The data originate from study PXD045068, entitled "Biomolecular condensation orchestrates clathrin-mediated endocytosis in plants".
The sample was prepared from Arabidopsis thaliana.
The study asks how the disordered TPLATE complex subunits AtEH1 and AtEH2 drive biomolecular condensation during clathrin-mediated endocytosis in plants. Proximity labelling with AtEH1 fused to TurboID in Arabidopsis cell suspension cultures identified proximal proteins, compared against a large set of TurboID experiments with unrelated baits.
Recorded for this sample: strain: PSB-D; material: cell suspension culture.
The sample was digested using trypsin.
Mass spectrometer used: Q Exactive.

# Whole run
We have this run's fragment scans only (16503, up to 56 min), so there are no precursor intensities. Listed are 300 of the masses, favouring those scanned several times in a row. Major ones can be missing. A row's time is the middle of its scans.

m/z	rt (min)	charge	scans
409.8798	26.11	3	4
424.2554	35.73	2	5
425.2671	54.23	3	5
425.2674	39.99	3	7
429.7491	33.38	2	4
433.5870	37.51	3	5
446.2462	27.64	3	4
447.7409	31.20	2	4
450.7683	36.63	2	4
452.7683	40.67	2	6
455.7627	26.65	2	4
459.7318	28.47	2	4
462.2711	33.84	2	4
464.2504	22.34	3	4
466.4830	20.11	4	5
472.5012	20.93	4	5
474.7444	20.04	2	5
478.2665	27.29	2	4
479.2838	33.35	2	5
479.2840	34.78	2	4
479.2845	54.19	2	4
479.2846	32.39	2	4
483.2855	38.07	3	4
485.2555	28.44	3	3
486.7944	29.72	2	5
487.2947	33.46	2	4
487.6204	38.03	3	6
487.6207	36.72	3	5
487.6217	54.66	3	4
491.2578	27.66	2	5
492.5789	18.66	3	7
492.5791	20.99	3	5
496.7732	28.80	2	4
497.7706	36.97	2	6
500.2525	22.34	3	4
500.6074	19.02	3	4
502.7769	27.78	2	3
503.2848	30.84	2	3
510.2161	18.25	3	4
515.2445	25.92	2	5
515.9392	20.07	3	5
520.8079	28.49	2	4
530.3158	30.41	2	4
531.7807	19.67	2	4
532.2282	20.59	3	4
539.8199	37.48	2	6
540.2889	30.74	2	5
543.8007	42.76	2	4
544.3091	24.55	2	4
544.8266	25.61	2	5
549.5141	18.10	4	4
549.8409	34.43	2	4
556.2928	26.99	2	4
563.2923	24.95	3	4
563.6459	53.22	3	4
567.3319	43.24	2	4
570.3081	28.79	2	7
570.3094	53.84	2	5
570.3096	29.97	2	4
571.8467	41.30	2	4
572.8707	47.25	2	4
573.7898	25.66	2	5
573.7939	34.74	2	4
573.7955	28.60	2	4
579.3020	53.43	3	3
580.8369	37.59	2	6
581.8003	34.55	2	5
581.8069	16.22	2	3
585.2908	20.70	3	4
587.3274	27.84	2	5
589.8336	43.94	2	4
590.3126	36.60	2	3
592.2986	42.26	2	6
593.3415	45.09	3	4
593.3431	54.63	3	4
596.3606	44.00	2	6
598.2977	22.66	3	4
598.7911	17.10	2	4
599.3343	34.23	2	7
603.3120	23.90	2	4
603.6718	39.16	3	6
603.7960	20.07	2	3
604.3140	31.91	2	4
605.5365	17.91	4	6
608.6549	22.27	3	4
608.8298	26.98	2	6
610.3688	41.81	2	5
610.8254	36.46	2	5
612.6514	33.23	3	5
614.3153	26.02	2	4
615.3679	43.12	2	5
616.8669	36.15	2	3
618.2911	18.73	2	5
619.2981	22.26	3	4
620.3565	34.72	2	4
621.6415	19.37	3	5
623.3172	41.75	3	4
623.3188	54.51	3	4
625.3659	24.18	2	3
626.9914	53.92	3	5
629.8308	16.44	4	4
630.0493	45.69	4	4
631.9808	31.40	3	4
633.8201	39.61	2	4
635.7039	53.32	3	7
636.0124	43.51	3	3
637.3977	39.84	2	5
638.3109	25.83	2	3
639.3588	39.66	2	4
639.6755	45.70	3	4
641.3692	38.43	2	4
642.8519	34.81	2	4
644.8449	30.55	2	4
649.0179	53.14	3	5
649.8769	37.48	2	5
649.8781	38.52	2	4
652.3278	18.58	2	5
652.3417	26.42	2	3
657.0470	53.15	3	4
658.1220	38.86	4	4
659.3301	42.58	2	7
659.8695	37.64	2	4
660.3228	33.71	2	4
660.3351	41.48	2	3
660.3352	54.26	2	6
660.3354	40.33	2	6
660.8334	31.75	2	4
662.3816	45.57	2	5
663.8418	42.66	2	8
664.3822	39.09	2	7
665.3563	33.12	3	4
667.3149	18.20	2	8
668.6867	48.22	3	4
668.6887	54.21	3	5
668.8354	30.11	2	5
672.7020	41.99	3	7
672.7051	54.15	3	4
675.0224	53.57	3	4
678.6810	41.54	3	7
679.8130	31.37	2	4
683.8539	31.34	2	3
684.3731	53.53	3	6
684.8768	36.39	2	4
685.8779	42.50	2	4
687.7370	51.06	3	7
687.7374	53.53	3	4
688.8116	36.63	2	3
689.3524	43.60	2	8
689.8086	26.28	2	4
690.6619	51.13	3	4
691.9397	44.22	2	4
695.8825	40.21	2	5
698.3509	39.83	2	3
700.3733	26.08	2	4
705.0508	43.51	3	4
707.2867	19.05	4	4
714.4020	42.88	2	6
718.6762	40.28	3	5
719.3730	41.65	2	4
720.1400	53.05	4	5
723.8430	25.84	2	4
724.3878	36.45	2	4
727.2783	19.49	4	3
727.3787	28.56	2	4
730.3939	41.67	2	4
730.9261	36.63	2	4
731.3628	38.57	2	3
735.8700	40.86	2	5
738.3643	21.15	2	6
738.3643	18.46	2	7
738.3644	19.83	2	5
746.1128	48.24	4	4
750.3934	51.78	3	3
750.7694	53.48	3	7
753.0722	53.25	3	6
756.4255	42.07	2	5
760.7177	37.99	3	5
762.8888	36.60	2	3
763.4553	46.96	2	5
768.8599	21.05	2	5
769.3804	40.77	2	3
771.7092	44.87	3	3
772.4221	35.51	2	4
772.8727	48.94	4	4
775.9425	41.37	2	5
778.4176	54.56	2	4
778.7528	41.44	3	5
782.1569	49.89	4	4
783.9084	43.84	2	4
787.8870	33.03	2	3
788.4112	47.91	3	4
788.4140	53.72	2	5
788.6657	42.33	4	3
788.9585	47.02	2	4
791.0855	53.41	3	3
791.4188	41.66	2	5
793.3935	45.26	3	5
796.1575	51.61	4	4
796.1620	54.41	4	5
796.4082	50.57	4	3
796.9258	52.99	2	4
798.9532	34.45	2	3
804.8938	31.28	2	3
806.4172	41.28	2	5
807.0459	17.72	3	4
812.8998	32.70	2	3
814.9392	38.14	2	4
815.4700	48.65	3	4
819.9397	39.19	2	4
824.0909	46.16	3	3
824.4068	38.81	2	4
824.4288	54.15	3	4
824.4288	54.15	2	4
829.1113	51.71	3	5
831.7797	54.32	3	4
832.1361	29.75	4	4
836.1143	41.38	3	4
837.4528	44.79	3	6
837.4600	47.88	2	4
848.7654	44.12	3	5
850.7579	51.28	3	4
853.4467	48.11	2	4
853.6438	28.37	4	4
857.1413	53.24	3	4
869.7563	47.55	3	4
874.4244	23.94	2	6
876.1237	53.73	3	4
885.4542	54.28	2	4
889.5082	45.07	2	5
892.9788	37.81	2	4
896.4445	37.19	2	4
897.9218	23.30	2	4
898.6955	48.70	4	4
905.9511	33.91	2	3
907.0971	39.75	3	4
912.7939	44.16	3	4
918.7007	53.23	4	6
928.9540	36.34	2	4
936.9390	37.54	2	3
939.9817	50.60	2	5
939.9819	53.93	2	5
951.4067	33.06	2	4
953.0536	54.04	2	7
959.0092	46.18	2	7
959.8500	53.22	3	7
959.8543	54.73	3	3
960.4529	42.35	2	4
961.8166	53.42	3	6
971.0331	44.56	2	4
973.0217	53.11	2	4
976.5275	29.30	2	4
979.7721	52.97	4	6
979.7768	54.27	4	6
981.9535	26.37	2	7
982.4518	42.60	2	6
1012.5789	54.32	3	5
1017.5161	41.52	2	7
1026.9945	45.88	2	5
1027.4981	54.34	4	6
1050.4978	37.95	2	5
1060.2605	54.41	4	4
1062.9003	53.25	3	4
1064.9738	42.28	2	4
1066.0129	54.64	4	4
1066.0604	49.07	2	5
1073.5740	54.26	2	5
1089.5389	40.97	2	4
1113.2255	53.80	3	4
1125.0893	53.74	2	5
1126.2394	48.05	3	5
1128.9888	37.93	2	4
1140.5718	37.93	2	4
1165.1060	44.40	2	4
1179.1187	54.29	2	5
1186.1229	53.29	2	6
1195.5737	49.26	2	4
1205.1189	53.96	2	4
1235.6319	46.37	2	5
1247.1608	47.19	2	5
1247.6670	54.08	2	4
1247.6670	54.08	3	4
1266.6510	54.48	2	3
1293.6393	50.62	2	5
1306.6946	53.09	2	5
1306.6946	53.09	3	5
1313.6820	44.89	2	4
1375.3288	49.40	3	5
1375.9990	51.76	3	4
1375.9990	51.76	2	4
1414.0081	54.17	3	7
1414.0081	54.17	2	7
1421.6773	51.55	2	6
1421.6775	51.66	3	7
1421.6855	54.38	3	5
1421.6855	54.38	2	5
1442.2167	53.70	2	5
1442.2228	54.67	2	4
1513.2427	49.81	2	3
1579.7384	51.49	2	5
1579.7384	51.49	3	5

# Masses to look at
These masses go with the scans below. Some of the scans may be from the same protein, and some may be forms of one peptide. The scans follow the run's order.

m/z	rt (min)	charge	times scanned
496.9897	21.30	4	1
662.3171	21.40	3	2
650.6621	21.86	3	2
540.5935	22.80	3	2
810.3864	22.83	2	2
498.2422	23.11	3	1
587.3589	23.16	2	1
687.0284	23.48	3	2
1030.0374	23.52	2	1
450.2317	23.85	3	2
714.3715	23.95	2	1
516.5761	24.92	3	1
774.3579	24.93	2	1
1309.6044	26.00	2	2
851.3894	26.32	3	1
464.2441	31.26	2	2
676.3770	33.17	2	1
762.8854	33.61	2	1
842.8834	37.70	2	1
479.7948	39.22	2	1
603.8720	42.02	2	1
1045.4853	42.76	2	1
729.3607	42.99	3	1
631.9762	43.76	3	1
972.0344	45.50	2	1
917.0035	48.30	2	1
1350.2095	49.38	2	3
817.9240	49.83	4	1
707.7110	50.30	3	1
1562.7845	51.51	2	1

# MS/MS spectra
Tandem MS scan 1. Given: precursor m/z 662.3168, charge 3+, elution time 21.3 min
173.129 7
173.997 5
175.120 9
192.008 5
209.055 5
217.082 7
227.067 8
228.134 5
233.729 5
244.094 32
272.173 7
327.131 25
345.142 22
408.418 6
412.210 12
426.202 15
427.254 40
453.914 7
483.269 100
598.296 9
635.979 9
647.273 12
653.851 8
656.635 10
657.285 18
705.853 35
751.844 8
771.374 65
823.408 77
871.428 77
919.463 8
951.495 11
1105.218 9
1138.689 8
Marked peaks:
175.120 y1 +R
272.173 y2 +P
483.269 y4 +PN
598.296 y5 +D
823.408 y7 +PQ
412.210 y7++
951.495 y8 +K
705.853 y12++
771.374 y13++ +M
871.428 y15++ +TV
244.094 b2 +DQ
345.142 b3 +T
751.844 b13++
227.067 b2-NH3
327.131 b3-H2O
426.202 b4-H2O
217.082 int. SE
Peptide call: DQTVMSEDKKPQDPNPR (prob. 99%)
Protein: tRNA (adenine(58)-N(1))-methyltransferase non-catalytic subunit TRM6 (AXX17_At2g43340, A0A178VXI6)

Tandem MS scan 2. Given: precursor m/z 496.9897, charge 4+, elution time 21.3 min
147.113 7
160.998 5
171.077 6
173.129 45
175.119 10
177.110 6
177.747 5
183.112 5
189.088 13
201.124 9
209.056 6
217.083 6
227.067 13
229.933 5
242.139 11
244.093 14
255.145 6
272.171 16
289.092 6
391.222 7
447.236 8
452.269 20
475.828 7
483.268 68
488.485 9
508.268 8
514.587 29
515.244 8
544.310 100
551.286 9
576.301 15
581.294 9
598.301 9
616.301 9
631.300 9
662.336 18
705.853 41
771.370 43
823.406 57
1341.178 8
The same neutral mass as scan 1, in a different charge state and at about the same time. The peaks in common include that scan's b2, y1, y2, y4, y5, y7, y12++ and y13++.
Marked peaks:
175.119 y1 +R
272.171 y2 +P
483.268 y4 +PN
242.139 y4++
598.301 y5 +D
823.406 y7 +PQ
662.336 y11++
705.853 y12++ +S
771.370 y13++ +M
514.587 y13+++
581.294 y15+++ +TV
244.093 b2 +DQ
255.145 y2-NH3
227.067 b2-NH3
173.129 int. TV-CO
183.112 int. TV-H2O
189.088 int. SE-CO
201.124 int. TV
217.083 int. SE
Peptide call: DQTVMSEDKKPQDPNPR (prob. 99%)
Protein: tRNA (adenine(58)-N(1))-methyltransferase non-catalytic subunit TRM6 (AXX17_At2g43340, A0A178VXI6)

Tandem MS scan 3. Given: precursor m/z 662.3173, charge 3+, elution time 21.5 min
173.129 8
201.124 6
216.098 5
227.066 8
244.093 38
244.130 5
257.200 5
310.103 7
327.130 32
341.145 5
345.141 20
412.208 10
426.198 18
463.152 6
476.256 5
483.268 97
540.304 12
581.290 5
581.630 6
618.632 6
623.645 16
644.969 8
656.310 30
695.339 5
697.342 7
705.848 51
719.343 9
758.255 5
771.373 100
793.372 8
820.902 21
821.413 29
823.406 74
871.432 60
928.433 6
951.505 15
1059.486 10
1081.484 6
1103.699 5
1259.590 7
Same neutral mass as scan 2, at another charge and at about the same time. Recurring here: that scan's b2, y4, y7, y12++, y13++ and y15+++.
Marked peaks:
483.268 y4
823.406 y7 +PQD
412.208 y7++
951.505 y8 +K
476.256 y8++
540.304 y9++ +K
705.848 y12++ +SED
771.373 y13++ +M
820.902 y14++ +V
871.432 y15++ +T
581.290 y15+++
244.093 b2 +DQ
345.141 b3 +T
1259.590 b11
697.342 y12-NH3++
227.066 b2-NH3
327.130 b3-H2O
426.198 b4-H2O
216.098 a2
656.310 precursor-H2O+++
173.129 int. TV-CO
201.124 int. TV
244.130 int. DK
257.200 int. KK
341.145 int. PQD
463.152 int. MSED
581.630 y15+++ 13C
Peptide call: DQTVMSEDKKPQDPNPR (prob. 99%)
Protein: tRNA (adenine(58)-N(1))-methyltransferase non-catalytic subunit TRM6 (AXX17_At2g43340, A0A178VXI6)

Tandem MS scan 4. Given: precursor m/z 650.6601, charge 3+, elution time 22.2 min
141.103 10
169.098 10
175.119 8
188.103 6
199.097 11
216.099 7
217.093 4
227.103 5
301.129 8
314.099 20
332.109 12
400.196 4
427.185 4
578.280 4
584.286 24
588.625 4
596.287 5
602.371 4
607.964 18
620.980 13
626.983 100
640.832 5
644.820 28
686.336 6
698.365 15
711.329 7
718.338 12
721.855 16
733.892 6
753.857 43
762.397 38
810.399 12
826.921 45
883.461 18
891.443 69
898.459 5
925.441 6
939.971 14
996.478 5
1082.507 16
Marked peaks:
602.371 y5
698.365 y11++
733.892 y12++ +A
762.397 y13++ +G
826.921 y14++ +E
891.443 y15++ +E
939.971 y16++ +P
626.983 y16+++
169.098 b2 +AP
427.185 b4 +EE
1082.507 b10
141.103 a2
Peptide call: APEEGALREEHEEAVRK (prob. 99%)
Protein: Guanylate-binding family protein (GBPL3, F4KG14)

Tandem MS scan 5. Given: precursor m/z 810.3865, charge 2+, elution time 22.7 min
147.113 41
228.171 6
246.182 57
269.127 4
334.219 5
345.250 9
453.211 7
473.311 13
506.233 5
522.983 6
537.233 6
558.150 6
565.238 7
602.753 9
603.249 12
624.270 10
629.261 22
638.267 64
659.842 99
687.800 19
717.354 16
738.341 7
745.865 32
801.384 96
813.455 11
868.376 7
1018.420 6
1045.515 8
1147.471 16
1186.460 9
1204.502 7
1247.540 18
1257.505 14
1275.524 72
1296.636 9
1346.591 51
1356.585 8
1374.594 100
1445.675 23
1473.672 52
Marked peaks:
147.113 y1 +K
246.182 y2 +V
345.250 y3 +V
473.311 y5 +GA
813.455 y8 +PNE
659.842 y12++
717.354 y13++ +D
745.865 y14++ +G
1018.420 b9
1147.471 b10 +E
1204.502 b11 +G
602.753 b11++
1275.524 b12 +A
638.267 b12++
1374.594 b13 +V
687.800 b13++
1473.672 b14 +V
228.171 y2-H2O
565.238 b10-H2O++
1186.460 b11-H2O
1257.505 b12-H2O
629.261 b12-H2O++
1356.585 b13-H2O
1247.540 a12
1445.675 a14
801.384 precursor-H2O++
506.233 int. GYER
603.249 b11++ 13C
Peptide call: EGDGYERPNEGAVVK (prob. 99%)
Protein: Peptidyl-prolyl cis-trans isomerase FKBP62 (FKBP62, Q38931)

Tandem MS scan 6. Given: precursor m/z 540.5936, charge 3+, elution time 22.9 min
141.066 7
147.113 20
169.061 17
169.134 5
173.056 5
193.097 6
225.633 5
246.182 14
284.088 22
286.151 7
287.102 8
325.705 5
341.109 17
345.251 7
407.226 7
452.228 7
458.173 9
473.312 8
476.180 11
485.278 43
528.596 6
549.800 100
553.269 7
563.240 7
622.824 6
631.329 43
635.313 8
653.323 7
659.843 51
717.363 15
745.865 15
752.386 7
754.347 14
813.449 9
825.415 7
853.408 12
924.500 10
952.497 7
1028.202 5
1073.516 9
The same neutral mass as scan 5, at another charge and at about the same time. Recurring here: scan 5's y1, y2, y3, y5, y8, y12++, y13++ and y14++.
Marked peaks:
147.113 y1 +K
246.182 y2 +V
345.251 y3 +V
473.312 y5 +GA
813.449 y8 +PNE
407.226 y8++
485.278 y9++ +R
549.800 y10++ +E
631.329 y11++ +Y
659.843 y12++ +G
717.363 y13++ +D
745.865 y14++ +G
622.824 y11-NH3++
169.061 b2-H2O
284.088 b3-H2O
341.109 b4-H2O
173.056 int. GD
286.151 int. ER
Peptide call: EGDGYERPNEGAVVK (prob. 99%)
Protein: Peptidyl-prolyl cis-trans isomerase FKBP62 (FKBP62, Q38931)

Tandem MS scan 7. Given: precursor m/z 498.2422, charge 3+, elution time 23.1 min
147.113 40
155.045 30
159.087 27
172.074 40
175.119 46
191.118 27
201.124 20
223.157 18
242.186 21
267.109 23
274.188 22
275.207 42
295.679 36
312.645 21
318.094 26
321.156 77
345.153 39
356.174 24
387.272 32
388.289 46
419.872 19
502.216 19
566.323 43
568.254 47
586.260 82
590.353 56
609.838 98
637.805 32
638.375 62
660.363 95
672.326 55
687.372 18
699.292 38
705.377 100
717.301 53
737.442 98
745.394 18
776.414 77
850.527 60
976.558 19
Marked peaks:
147.113 y1 +K
275.207 y2 +K
388.289 y3 +L
590.353 y5 +SD
295.679 y5++
705.377 y6 +D
776.414 y7 +A
637.805 y11++
356.174 b3 +AFH
586.260 b5 +ET
717.301 b6 +M
687.372 y6-H2O
568.254 b5-H2O
699.292 b6-H2O
191.118 a2
242.186 int. LK
267.109 int. HE
318.094 int. DSD
Peptide call: AFHETMADSDLKK (prob. 99%)
Protein: 26S proteasome non-ATPase regulatory subunit 2 homolog A (RPN1A, Q9SIV2)
Probable second peptide in the scan: GNTSGSHIVNHLVR, charge 3, m/z 497.60; its peaks: y1 175.119, y2 274.188, y3 387.272, y5 638.375, y6 737.442, y7 850.527

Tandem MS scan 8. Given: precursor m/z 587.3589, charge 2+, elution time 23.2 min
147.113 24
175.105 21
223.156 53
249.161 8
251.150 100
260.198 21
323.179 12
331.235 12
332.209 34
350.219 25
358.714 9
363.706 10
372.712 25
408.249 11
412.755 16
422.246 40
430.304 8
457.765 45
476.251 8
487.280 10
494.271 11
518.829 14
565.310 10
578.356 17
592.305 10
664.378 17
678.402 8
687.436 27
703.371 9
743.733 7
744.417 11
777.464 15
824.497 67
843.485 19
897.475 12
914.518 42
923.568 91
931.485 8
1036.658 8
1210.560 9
Marked peaks:
147.113 y1 +K
260.198 y2 +I
331.235 y3 +A
430.304 y4 +V
687.436 y7 +GTV
824.497 y8 +H
412.755 y8++
923.568 y9 +V
1036.658 y10 +L
518.829 y10++
251.150 b2 +HL
350.219 b3 +V
487.280 b4 +H
323.179 b6++ +GT
744.417 b7 +V
372.712 b7++
843.485 b8 +V
422.246 b8++
914.518 b9 +A
457.765 b9++
332.209 b3-H2O
363.706 b7-H2O++
223.156 a2
578.356 precursor-H2O++
Peptide call: HLVHGTVVAIK (prob. 99%)
Protein: Serine/threonine-protein kinase ATG1b (ATG1B, F4JBP3)

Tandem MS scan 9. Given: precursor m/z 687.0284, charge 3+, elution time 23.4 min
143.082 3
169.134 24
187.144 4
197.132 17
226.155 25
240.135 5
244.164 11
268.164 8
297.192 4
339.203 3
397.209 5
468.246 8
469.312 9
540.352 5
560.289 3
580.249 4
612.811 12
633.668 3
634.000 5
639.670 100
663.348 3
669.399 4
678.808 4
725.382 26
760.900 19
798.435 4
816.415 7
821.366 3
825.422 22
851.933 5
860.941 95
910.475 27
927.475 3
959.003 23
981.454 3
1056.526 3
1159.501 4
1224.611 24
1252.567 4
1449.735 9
Marked peaks:
244.164 y2 +PK
469.312 y4 +PK
540.352 y5 +A
669.399 y6 +E
798.435 y7 +E
927.475 y8 +E
1056.526 y9 +E
1224.611 y11 +PA
612.811 y11++
725.382 y13++ +PK
760.900 y14++ +A
825.422 y15++ +E
860.941 y16++ +A
910.475 y17++ +V
959.003 y18++ +P
639.670 y18+++
663.348 y19+++ +A
143.082 b2 +AA
240.135 b3 +P
339.203 b4 +V
226.155 y2-H2O
816.415 y15-H2O++
851.933 y16-H2O++
268.164 int. APV
297.192 int. APK
397.209 int. PVAE
468.246 int. PVAEA
Peptide call: AAPVAEAPKPAEEEEAPKPK (prob. 99%)
Protein: Probable elongation factor 1-gamma 2 (At1g57720, Q9FVT2)

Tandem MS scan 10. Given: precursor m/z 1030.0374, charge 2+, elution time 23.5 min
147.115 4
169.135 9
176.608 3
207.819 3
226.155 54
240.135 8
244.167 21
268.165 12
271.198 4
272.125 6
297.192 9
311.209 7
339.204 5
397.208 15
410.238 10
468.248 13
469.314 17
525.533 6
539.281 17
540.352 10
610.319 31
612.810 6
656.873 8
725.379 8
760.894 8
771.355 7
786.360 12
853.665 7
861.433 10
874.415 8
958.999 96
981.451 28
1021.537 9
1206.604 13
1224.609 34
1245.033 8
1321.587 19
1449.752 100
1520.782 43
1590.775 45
The same neutral mass as scan 9, in a different charge state and at about the same time. Recurring here: scan 9's y2, y4, y5, y11, y11++, y13++, y14++ and y18++.
Marked peaks:
147.115 y1 +K
244.167 y2 +P
469.314 y4 +PK
540.352 y5 +A
1224.609 y11
612.810 y11++
1449.752 y13 +PK
725.379 y13++
1520.782 y14 +A
760.894 y14++
958.999 y18++
240.135 b3 +AAP
339.204 b4 +V
410.238 b5 +A
539.281 b6 +E
610.319 b7 +A
1590.775 b16
226.155 y2-H2O
1206.604 y11-H2O
311.209 a4
1021.537 precursor-NH3++
268.165 int. APV
272.125 int. AEA
297.192 int. APK
397.208 int. PVAE
468.248 int. PVAEA
Peptide call: AAPVAEAPKPAEEEEAPKPK (prob. 99%)
Protein: Probable elongation factor 1-gamma 2 (At1g57720, Q9FVT2)

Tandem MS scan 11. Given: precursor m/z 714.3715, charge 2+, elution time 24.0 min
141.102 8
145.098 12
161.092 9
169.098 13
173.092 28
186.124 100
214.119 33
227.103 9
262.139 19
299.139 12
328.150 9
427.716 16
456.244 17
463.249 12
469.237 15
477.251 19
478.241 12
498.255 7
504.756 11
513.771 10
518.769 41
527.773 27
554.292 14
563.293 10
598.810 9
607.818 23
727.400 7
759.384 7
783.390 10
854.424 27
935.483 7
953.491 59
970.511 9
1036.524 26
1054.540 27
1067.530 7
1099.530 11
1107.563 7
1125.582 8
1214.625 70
Marked peaks:
161.092 y2 +AA
262.139 y3 +T
759.384 y8
1214.625 y12
607.818 y12++
214.119 b2 +NV
1067.530 b10
970.511 y10-H2O
598.810 y12-H2O++
186.124 a2
328.150 int. PET
456.244 int. PETK
498.255 int. PTEAV
Peptide call: NVPETKPTEAVTAA (prob. 90%)
Protein: Clathrin light chain 2 (CLC2, O04209)

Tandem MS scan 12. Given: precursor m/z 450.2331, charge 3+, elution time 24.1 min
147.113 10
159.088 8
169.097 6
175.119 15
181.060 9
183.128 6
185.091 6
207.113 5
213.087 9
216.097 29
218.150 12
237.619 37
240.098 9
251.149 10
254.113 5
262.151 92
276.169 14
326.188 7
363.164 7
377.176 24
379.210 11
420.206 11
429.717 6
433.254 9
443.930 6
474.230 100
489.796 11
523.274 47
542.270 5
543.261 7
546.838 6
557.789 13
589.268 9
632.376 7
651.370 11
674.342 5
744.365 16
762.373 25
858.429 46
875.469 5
Marked peaks:
175.119 y1 +R
262.151 y2 +S
377.176 y3 +D
474.230 y4 +P
237.619 y4++
674.342 y6 +SL
858.429 y8 +PS
429.717 y8++
216.097 b2 +SQ
363.164 b3 +F
762.373 b7
875.469 b8 +L
744.365 b7-H2O
185.091 int. PS
213.087 int. PD
276.169 int. FK
Peptide call: SQFKPSSLPDSR (prob. 99%)
Protein: Serine/threonine-protein kinase ATG1b (ATG1B, F4JBP3)

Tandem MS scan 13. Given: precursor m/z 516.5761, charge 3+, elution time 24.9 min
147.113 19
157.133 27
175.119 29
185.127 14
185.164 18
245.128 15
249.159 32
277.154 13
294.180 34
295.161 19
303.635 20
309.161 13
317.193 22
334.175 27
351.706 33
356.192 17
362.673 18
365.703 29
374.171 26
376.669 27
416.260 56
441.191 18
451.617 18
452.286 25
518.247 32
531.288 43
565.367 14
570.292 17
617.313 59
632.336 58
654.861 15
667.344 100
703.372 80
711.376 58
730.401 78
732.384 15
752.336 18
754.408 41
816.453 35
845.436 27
Marked peaks:
147.113 y1 +K
294.180 y2 +F
570.292 y4 +FE
667.344 y5 +P
334.175 y5++
752.336 b7
376.669 b7++
441.191 b8++ +E
277.154 y2-NH3
303.635 b6-NH3++
374.171 int. EPF
Peptide call: KGHGENEEPFEFK (prob. 90%)
Protein: Peptidyl-prolyl cis-trans isomerase FKBP62 (FKBP62, Q38931)

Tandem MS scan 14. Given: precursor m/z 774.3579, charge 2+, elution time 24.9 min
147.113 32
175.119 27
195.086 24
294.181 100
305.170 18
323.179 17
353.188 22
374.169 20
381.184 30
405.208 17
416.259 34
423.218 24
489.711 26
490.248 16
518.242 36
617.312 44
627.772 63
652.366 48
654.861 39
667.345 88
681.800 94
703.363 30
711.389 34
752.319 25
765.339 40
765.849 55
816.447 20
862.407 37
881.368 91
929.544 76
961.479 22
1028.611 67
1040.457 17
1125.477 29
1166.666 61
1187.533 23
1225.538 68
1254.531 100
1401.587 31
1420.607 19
The same neutral mass as scan 13, in a different charge state and at about the same time. Recurring here: scan 13's b7, y1, y2 and y5.
Marked peaks:
147.113 y1 +K
294.181 y2 +F
423.218 y3 +E
667.345 y5 +PF
1225.538 y10
681.800 y11++ +H
323.179 b3 +KGH
752.319 b7
881.368 b8 +E
489.711 b9++ +P
1125.477 b10 +F
1254.531 b11 +E
627.772 b11++
1401.587 b12 +F
405.208 y3-H2O
305.170 b3-H2O
765.339 precursor-H2O++
765.849 precursor-NH3++
195.086 int. GH
374.169 int. EPF
Peptide call: KGHGENEEPFEFK (prob. 99%)
Protein: Peptidyl-prolyl cis-trans isomerase FKBP62 (FKBP62, Q38931)

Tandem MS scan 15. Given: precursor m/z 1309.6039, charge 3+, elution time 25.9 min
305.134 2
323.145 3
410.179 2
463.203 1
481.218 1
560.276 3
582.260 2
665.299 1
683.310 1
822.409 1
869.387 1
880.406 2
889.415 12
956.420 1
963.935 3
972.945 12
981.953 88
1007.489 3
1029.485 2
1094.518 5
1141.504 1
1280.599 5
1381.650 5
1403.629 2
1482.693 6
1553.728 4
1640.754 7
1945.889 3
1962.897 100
Marked peaks: nothing assigned
Peptide call: none found

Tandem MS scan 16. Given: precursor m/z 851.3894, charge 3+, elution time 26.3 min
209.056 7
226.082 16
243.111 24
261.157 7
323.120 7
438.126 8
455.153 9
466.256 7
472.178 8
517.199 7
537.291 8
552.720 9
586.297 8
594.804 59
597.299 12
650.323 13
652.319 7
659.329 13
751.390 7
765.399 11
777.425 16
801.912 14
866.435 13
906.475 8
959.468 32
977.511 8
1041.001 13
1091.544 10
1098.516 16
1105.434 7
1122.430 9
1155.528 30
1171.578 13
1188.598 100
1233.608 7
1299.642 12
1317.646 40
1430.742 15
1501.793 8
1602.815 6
Marked peaks:
261.157 y2 +NK
777.425 y7
906.475 y8 +E
977.511 y9 +A
1091.544 y10 +N
1188.598 y11 +P
594.804 y11++
1317.646 y12 +E
659.329 y12++
1430.742 y13 +I
1501.793 y14 +A
751.390 y14++
1602.815 y15 +T
801.912 y15++
866.435 y16++ +E
959.468 y18++ +GE
1041.001 y19++ +Y
1098.516 y20++ +D
1155.528 y21++ +N
243.111 b2 +NQ
472.178 b4 +ND
1122.430 b10
1171.578 y11-NH3
586.297 y11-NH3++
1299.642 y12-H2O
650.323 y12-H2O++
226.082 b2-NH3
455.153 b4-NH3
597.299 int. PNAEGK
Peptide call: NQNDYGEETAIEPNAEGKPAYNK (prob. 99%)
Protein: hypothetical protein (AT9943_LOCUS21348, A0A7G2FHP4)

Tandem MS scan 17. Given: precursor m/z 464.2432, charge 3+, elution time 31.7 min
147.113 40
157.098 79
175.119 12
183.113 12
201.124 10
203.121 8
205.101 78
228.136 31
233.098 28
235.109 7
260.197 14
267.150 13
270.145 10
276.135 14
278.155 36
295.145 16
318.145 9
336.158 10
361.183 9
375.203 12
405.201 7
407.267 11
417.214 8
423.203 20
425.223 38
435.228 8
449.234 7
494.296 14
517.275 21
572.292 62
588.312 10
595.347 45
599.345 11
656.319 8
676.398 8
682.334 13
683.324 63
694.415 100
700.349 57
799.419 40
Marked peaks: nothing assigned
Peptide call: no peptide assigned
Part of the spectrum fits: GAVQFFMK, charge 2, m/z 464.24; its peaks: y1 147.113, b3 228.136, y2 278.155, y3 425.223, y4 572.292, y5 700.349, y6 799.419

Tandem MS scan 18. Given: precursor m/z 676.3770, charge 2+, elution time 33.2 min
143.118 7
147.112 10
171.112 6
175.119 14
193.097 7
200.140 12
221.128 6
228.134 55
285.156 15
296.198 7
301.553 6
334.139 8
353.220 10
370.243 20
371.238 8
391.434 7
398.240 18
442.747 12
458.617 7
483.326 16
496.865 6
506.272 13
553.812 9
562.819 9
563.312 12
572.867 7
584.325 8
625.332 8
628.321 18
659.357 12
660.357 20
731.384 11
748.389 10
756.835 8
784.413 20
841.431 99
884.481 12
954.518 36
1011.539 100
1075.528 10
Marked peaks:
147.112 y1 +K
628.321 y6
784.413 y8 +GV
841.431 y9 +G
954.518 y10 +L
1011.539 y11 +G
506.272 y11++
562.819 y12++ +L
228.134 b3 +GGI
398.240 b5 +LG
200.140 a3
370.243 a5
143.118 int. GI-CO
171.112 int. GI
285.156 int. GLGG
Peptide call: GGILGLGGVGHMGVK (prob. 99%)
Protein: Cinnamyl alcohol dehydrogenase 5 (CAD5, O49482) (or a close relative)

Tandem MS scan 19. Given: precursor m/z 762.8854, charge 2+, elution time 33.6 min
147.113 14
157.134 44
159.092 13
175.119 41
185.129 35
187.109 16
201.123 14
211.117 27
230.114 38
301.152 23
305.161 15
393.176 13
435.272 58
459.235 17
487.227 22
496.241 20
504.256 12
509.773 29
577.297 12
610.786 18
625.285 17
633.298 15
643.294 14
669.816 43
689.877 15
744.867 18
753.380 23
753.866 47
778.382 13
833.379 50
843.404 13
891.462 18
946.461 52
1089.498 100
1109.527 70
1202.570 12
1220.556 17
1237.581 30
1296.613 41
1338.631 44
Marked peaks: nothing assigned
Peptide call: not identified
Part of the spectrum fits: AITQYIAHEFSDK, charge 2, m/z 761.88; its peaks: y1 147.113, b2 185.129, y4 496.241, b5 577.297, y5 625.285, y7 833.379, y8 946.461, y9 1109.527, y10 1237.581, y11 1338.631

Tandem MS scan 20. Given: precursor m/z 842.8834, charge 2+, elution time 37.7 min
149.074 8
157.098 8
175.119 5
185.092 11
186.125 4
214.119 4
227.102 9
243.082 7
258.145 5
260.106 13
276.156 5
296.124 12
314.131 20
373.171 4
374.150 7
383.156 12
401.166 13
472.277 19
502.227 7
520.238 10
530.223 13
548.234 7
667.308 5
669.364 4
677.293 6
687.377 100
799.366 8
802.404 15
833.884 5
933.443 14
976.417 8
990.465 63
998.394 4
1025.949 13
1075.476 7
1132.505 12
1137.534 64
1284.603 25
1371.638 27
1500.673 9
Marked peaks:
175.119 y1 +R
687.377 y6
802.404 y7 +D
933.443 y8 +M
990.465 y9 +G
1137.534 y10 +F
1284.603 y11 +F
1371.638 y12 +S
1500.673 y13 +E
799.366 y14++ +P
185.092 b2 +SP
314.131 b3 +E
401.166 b4 +S
548.234 b5 +F
998.394 b9
669.364 y6-H2O
296.124 b3-H2O
383.156 b4-H2O
530.223 b5-H2O
677.293 b6-H2O
157.098 a2
373.171 a4
520.238 a5
833.884 precursor-H2O++
227.102 int. PE
Peptide call: SPESFFGMDPSLQSR (prob. 99%)
Protein: hypothetical protein (AT9943_LOCUS21348, A0A7G2FHP4)

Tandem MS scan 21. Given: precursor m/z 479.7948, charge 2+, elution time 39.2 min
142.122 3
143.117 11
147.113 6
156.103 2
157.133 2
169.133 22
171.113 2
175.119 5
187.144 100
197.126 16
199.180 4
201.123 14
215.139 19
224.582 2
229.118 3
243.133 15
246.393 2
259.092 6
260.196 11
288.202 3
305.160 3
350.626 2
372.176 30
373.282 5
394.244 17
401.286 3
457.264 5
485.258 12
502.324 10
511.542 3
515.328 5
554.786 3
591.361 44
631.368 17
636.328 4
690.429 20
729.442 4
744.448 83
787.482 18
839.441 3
Marked peaks:
147.113 y1 +K
260.196 y2 +L
373.282 y3 +I
502.324 y4 +E
631.368 y5 +E
744.448 y6 +L
215.139 b2 +TI
457.264 b4 +LE
197.126 b2-H2O
187.144 a2
243.133 int. LE
259.092 int. EE
372.176 int. LEE
485.258 int. ILEE
Peptide call: TILEEILK (prob. 90%)
Protein: Zinc finger CCCH domain-containing protein 56 (At5g12850, Q9LXV4) (or a close relative)

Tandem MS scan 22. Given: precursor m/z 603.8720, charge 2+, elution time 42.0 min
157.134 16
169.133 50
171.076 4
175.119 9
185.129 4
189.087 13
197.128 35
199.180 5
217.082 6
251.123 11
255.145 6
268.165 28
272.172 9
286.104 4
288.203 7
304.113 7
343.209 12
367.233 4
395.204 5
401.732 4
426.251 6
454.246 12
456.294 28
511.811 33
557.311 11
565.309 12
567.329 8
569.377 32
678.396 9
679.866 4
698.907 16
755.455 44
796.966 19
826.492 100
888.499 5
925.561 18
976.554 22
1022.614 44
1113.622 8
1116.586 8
Marked peaks:
175.119 y1 +R
272.172 y2 +P
343.209 y3 +A
456.294 y4 +I
569.377 y5 +I
755.455 y6 +W
826.492 y7 +A
925.561 y8 +V
1022.614 y9 +P
511.811 y9++
185.129 b2 +AI
255.145 y2-NH3
157.134 a2
169.133 int. PV-CO
197.128 int. PV
268.165 int. PVA
454.246 int. PVAW
567.329 int. PVAWI
Peptide call: AIPVAWIIAPR (prob. 99%)
Protein: hypothetical protein (AT9943_LOCUS15522, A0A7G2EX25)

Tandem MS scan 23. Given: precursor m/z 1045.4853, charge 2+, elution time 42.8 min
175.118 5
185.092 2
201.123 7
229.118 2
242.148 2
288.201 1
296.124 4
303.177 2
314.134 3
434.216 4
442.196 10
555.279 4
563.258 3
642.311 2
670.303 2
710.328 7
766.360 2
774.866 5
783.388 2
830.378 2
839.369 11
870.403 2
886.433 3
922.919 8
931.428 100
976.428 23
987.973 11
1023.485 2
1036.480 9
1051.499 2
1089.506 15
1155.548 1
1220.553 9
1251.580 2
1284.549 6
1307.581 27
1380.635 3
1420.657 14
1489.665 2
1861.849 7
Marked peaks:
175.118 y1 +R
303.177 y2 +Q
434.216 y3 +M
563.258 y4 +E
710.328 y5 +F
839.369 y6 +E
976.428 y7 +H
1089.506 y8 +L
1220.553 y9 +M
1307.581 y10 +S
1420.657 y11 +L
774.866 y12++ +Q
1861.849 y15 +PSE
931.428 y15++
987.973 y16++ +I
229.118 b2 +DI
670.303 b6
783.388 b7 +L
1251.580 b11
1380.635 b12 +E
830.378 y13-H2O++
922.919 y15-NH3++
766.360 b7-NH3
201.123 a2
642.311 a6
1036.480 precursor-H2O++
185.092 int. PS
242.148 int. QL
296.124 int. PSE-H2O
314.134 int. PSE
555.279 int. PSEQL
Peptide call: DIPSEQLSMLHEFEMQR (prob. 99%)
Protein: Zinc finger CCCH domain-containing protein 56 (At5g12850, Q9LXV4)

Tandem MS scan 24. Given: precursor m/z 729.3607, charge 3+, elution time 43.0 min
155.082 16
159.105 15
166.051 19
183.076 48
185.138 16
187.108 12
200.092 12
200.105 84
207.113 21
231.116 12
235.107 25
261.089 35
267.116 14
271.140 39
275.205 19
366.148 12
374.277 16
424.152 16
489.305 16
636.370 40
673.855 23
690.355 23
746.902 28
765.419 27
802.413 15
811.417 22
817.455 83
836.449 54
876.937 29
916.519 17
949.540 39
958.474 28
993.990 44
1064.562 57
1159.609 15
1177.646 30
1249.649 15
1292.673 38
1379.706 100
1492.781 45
Marked peaks:
275.205 y2 +KK
374.277 y3 +V
489.305 y4 +D
636.370 y5 +F
765.419 y6 +E
836.449 y7 +A
949.540 y8 +L
1064.562 y9 +D
1177.646 y10 +L
1292.673 y11 +D
1379.706 y12 +S
690.355 y12++
1492.781 y13 +L
746.902 y13++
811.417 y14++ +E
876.937 y15++ +M
958.474 y16++ +Y
993.990 y17++ +A
200.105 b2 +AQ
271.140 b3 +A
802.413 y14-H2O++
183.076 b2-NH3
207.113 int. AY-CO
235.107 int. AY
261.089 int. ME
366.148 int. AYM
424.152 int. YME
Peptide call: AQAYMELSDLDLAEFDVKK (prob. 99%)
Protein: Peptidyl-prolyl cis-trans isomerase FKBP62 (FKBP62, Q38931)

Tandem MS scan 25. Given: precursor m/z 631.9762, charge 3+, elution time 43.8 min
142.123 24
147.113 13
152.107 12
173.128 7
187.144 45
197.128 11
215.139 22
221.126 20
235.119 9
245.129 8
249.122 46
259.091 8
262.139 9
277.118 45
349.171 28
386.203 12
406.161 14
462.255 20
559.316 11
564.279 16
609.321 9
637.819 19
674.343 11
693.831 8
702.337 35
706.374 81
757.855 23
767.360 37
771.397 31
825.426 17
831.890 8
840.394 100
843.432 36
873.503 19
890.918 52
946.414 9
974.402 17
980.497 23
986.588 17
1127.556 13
Marked peaks:
147.113 y1 +K
262.139 y2 +D
349.171 y3 +S
462.255 y4 +L
609.321 y5 +F
706.374 y6 +P
843.432 y7 +H
980.497 y8 +H
1127.556 y9 +F
564.279 y9++
637.819 y10++ +F
702.337 y11++ +E
840.394 y13++ +FE
890.918 y14++ +T
215.139 b2 +LT
767.360 b6
825.426 y7-H2O
693.831 y11-NH3++
757.855 y12-H2O++
831.890 y13-NH3++
197.128 b2-H2O
187.144 a2
221.126 int. TF-CO
235.119 int. HP
245.129 int. PF
249.122 int. TF
259.091 int. EE
277.118 int. FE
406.161 int. FEE
Peptide call: LTFEEFFHHPFLSDK (prob. 99%)
Protein: Serine/threonine-protein kinase ATG1b (ATG1B, F4JBP3)

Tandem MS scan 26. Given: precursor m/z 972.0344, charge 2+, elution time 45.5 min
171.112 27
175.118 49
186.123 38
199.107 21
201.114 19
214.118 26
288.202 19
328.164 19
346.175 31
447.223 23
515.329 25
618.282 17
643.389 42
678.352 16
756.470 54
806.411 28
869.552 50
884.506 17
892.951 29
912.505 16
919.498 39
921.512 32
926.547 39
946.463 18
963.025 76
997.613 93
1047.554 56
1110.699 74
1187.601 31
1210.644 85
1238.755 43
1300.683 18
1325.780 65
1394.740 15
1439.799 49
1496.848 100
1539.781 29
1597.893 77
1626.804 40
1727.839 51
Marked peaks:
175.118 y1 +R
288.202 y2 +I
515.329 y4 +NI
643.389 y5 +Q
756.470 y6 +L
869.552 y7 +L
997.613 y8 +Q
1110.699 y9 +I
1238.755 y10 +Q
1325.780 y11 +S
1496.848 y13 +GN
1597.893 y14 +T
921.512 y16++ +PF
199.107 b2 +TP
346.175 b3 +F
447.223 b4 +T
618.282 b6 +GN
946.463 b9 +SQI
1187.601 b11 +QL
1300.683 b12 +L
912.505 y16-H2O++
328.164 b3-H2O
171.112 a2
963.025 precursor-H2O++
Peptide call: TPFTGNSQIQLLQNIIR (prob. 99%)
Protein: Serine/threonine-protein kinase ATG1b (ATG1B, F4JBP3) (or a close relative)
Probable second peptide in the scan: NVTSTDLYQLQQFLDR, charge 2, m/z 970.99; its peaks: b2 214.118, y5 678.352, y6 806.411, y7 919.498, y8 1047.554, y12 1539.781, y13 1626.804

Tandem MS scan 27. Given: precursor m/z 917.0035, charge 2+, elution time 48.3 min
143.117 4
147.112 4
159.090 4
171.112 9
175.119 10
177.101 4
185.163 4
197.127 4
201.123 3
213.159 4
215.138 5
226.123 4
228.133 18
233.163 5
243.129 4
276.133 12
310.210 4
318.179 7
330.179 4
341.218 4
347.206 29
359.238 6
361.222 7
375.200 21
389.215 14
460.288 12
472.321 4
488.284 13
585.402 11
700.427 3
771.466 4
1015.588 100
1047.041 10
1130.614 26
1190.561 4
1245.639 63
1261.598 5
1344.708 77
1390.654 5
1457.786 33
Marked peaks:
175.119 y1 +R
359.238 y3 +AI
472.321 y4 +I
585.402 y5 +I
700.427 y6 +D
771.466 y7 +A
1015.588 y9 +PF
1130.614 y10 +D
1245.639 y11 +D
1344.708 y12 +V
1457.786 y13 +I
171.112 b2 +VA
228.133 b3 +G
375.200 b4 +F
488.284 b5 +I
143.117 a2
347.206 a4
460.288 a5
185.163 int. IV-CO
213.159 int. IV
276.133 int. AGF
318.179 int. GFI
389.215 int. AGFI
Peptide call: VAGFIVDDPFADIIAIR selected as M+1 (prob. 99%)
Protein: hypothetical protein (AT9943_LOCUS15522, A0A7G2EX25)

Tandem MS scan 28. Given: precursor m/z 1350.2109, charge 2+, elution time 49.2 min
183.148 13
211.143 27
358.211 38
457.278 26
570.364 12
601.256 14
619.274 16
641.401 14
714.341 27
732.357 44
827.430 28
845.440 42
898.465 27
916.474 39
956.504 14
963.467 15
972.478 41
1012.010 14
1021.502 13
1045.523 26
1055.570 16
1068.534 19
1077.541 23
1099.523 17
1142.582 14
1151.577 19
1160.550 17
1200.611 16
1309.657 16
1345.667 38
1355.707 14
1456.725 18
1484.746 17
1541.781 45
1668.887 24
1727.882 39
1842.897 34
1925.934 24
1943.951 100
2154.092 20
Marked peaks:
619.274 b6
732.357 b7 +L
845.440 b8 +L
916.474 b9 +A
1045.523 b10 +E
1160.550 b11 +D
1345.667 b13 +GK
1541.781 b15 +PV
1727.882 b17 +SV
1842.897 b18 +D
1943.951 b19 +T
972.478 b19++
2154.092 b21 +PL
1077.541 b21++
1200.611 b23++ +FV
601.256 b6-H2O
714.341 b7-H2O
827.430 b8-H2O
898.465 b9-H2O
1925.934 b19-H2O
963.467 b19-H2O++
1012.010 b20-H2O++
1068.534 b21-H2O++
1142.582 b22-NH3++
183.148 int. PL-CO
211.143 int. PL
358.211 int. PLF
457.278 int. PLFV
570.364 int. PLFVI
641.401 int. PLFVIA
Peptide call: SGTIMELLAEDGKPVSVDTPLFVIAP (prob. 99%)
Protein: Biotin carboxyl carrier protein of acetyl-CoA carboxylase 2, chloroplastic (BCCP2, Q9LLC1)

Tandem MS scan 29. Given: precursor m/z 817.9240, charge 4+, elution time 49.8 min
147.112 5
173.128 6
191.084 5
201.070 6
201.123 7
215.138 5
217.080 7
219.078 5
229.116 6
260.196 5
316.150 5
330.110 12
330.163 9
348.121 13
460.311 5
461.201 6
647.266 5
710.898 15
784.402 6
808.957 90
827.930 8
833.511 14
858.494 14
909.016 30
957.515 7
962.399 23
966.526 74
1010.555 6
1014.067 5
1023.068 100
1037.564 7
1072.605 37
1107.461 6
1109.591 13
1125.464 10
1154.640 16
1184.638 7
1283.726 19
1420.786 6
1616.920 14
Marked peaks:
147.112 y1 +K
260.196 y2 +L
460.311 y4 +SL
833.511 y7 +PYL
1283.726 y11
1420.786 y12 +H
710.898 y12++
1616.920 y14 +PV
808.957 y14++
858.494 y15++ +V
909.016 y16++ +T
966.526 y17++ +D
1023.068 y18++ +I
1072.605 y19++ +V
219.078 b2 +MS
348.121 b3 +E
461.201 b4 +L
647.266 b6 +AD
962.399 b9 +SLD
1125.464 b10 +Y
957.515 y17-H2O++
1014.067 y18-H2O++
201.070 b2-H2O
330.110 b3-H2O
1107.461 b10-H2O
191.084 a2
173.128 int. SL-CO
201.123 int. SL
217.080 int. SE
229.116 int. LD
316.150 int. DSL
330.163 int. SEL
Peptide call: MSELADSLDYVIDTVPVHHALEPYLSLLK (prob. 99%)
Protein: Cinnamyl alcohol dehydrogenase 5 (CAD5, O49482)

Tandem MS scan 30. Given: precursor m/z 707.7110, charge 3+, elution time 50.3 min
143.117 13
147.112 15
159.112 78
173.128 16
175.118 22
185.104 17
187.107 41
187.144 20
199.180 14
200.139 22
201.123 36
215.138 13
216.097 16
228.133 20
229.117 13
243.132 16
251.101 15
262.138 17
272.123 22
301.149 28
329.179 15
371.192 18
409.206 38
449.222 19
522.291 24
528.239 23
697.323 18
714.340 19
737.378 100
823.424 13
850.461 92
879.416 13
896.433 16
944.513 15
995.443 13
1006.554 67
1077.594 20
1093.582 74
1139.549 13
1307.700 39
Marked peaks: nothing assigned
Peptide call: unassigned

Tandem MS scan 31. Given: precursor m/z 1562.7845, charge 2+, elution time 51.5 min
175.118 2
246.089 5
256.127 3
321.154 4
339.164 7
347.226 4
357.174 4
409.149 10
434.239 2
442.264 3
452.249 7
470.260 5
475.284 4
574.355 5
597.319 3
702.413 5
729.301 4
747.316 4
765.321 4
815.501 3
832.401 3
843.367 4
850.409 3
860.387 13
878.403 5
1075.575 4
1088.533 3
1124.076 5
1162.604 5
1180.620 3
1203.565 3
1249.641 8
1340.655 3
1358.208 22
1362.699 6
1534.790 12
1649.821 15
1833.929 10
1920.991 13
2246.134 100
Marked peaks: nothing assigned
Peptide call: not identified

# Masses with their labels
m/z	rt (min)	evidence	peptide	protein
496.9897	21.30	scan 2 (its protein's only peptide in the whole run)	DQTVMSEDKKPQDPNPR	tRNA (adenine(58)-N(1))-methyltransferase non-catalytic subunit TRM6 (A0A178VXI6) (rests on one peptide)
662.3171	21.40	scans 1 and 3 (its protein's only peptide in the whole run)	DQTVMSEDKKPQDPNPR	tRNA (adenine(58)-N(1))-methyltransferase non-catalytic subunit TRM6 (A0A178VXI6) (rests on one peptide)
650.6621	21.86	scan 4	APEEGALREEHEEAVRK	GBPL3
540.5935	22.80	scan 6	EGDGYERPNEGAVVK	FKBP62
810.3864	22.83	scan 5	EGDGYERPNEGAVVK	FKBP62
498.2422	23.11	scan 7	AFHETMADSDLKK	RPN1A
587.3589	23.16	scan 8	HLVHGTVVAIK	ATG1B
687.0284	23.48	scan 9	AAPVAEAPKPAEEEEAPKPK	At1g57720
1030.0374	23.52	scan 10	AAPVAEAPKPAEEEEAPKPK	At1g57720
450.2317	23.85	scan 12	SQFKPSSLPDSR	ATG1B
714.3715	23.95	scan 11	NVPETKPTEAVTAA	CLC2
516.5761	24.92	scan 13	KGHGENEEPFEFK	FKBP62
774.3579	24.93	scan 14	KGHGENEEPFEFK	FKBP62
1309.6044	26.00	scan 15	no label	-
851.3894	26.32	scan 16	NQNDYGEETAIEPNAEGKPAYNK	hypothetical protein (A0A7G2FHP4)
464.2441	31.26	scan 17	no label	-
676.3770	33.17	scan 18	GGILGLGGVGHMGVK	CAD5 (or a close relative)
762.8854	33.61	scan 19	no label	-
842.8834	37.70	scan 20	SPESFFGMDPSLQSR	hypothetical protein (A0A7G2FHP4)
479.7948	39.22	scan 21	TILEEILK	At5g12850 (or a close relative)
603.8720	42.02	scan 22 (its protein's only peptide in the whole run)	AIPVAWIIAPR	hypothetical protein (A0A7G2EX25) (rests on one peptide)
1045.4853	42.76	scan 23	DIPSEQLSMLHEFEMQR	At5g12850
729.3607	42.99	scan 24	AQAYMELSDLDLAEFDVKK	FKBP62
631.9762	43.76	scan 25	LTFEEFFHHPFLSDK	ATG1B
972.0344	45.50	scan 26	TPFTGNSQIQLLQNIIR	ATG1B (or a close relative)
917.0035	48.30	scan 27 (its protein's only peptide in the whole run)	VAGFIVDDPFADIIAIR selected as M+1	hypothetical protein (A0A7G2EX25) (rests on one peptide)
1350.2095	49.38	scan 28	SGTIMELLAEDGKPVSVDTPLFVIAP	BCCP2
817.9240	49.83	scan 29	MSELADSLDYVIDTVPVHHALEPYLSLLK	CAD5
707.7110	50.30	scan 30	no label	-
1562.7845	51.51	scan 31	no label	-

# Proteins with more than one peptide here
- Scans 5, 6, 13, 14 and 24: 3 peptides of Peptidyl-prolyl cis-trans isomerase FKBP62 (FKBP62, Q38931). These scans cover residues 280-294, 310-322 and 490-508 of its 551 residues.
- Scans 8, 12, 25 and 26: 4 peptides of Serine/threonine-protein kinase ATG1b (ATG1B, F4JBP3). These scans cover residues 39-49, 217-233, 266-280 and 392-403 of its 711 residues. 1 of the peptides could also come from a close relative.
- Scans 16 and 20: 2 peptides of hypothetical protein (AT9943_LOCUS21348, A0A7G2FHP4). These scans cover residues 360-374 and 456-478 of its 1020 residues.
- Scans 18 and 29: 2 peptides of Cinnamyl alcohol dehydrogenase 5 (CAD5, O49482). These scans cover residues 184-198 and 238-266 of its 357 residues. 1 of the peptides could also come from a close relative.
- Scans 21 and 23: 2 peptides of Zinc finger CCCH domain-containing protein 56 (At5g12850, Q9LXV4). These scans cover residues 173-180 and 450-466 of its 706 residues. 1 of the peptides could also come from a close relative.
- Scans 22 and 27: 2 peptides of hypothetical protein (AT9943_LOCUS15522, A0A7G2EX25). These scans cover residues 306-316 and 342-358 of its 800 residues.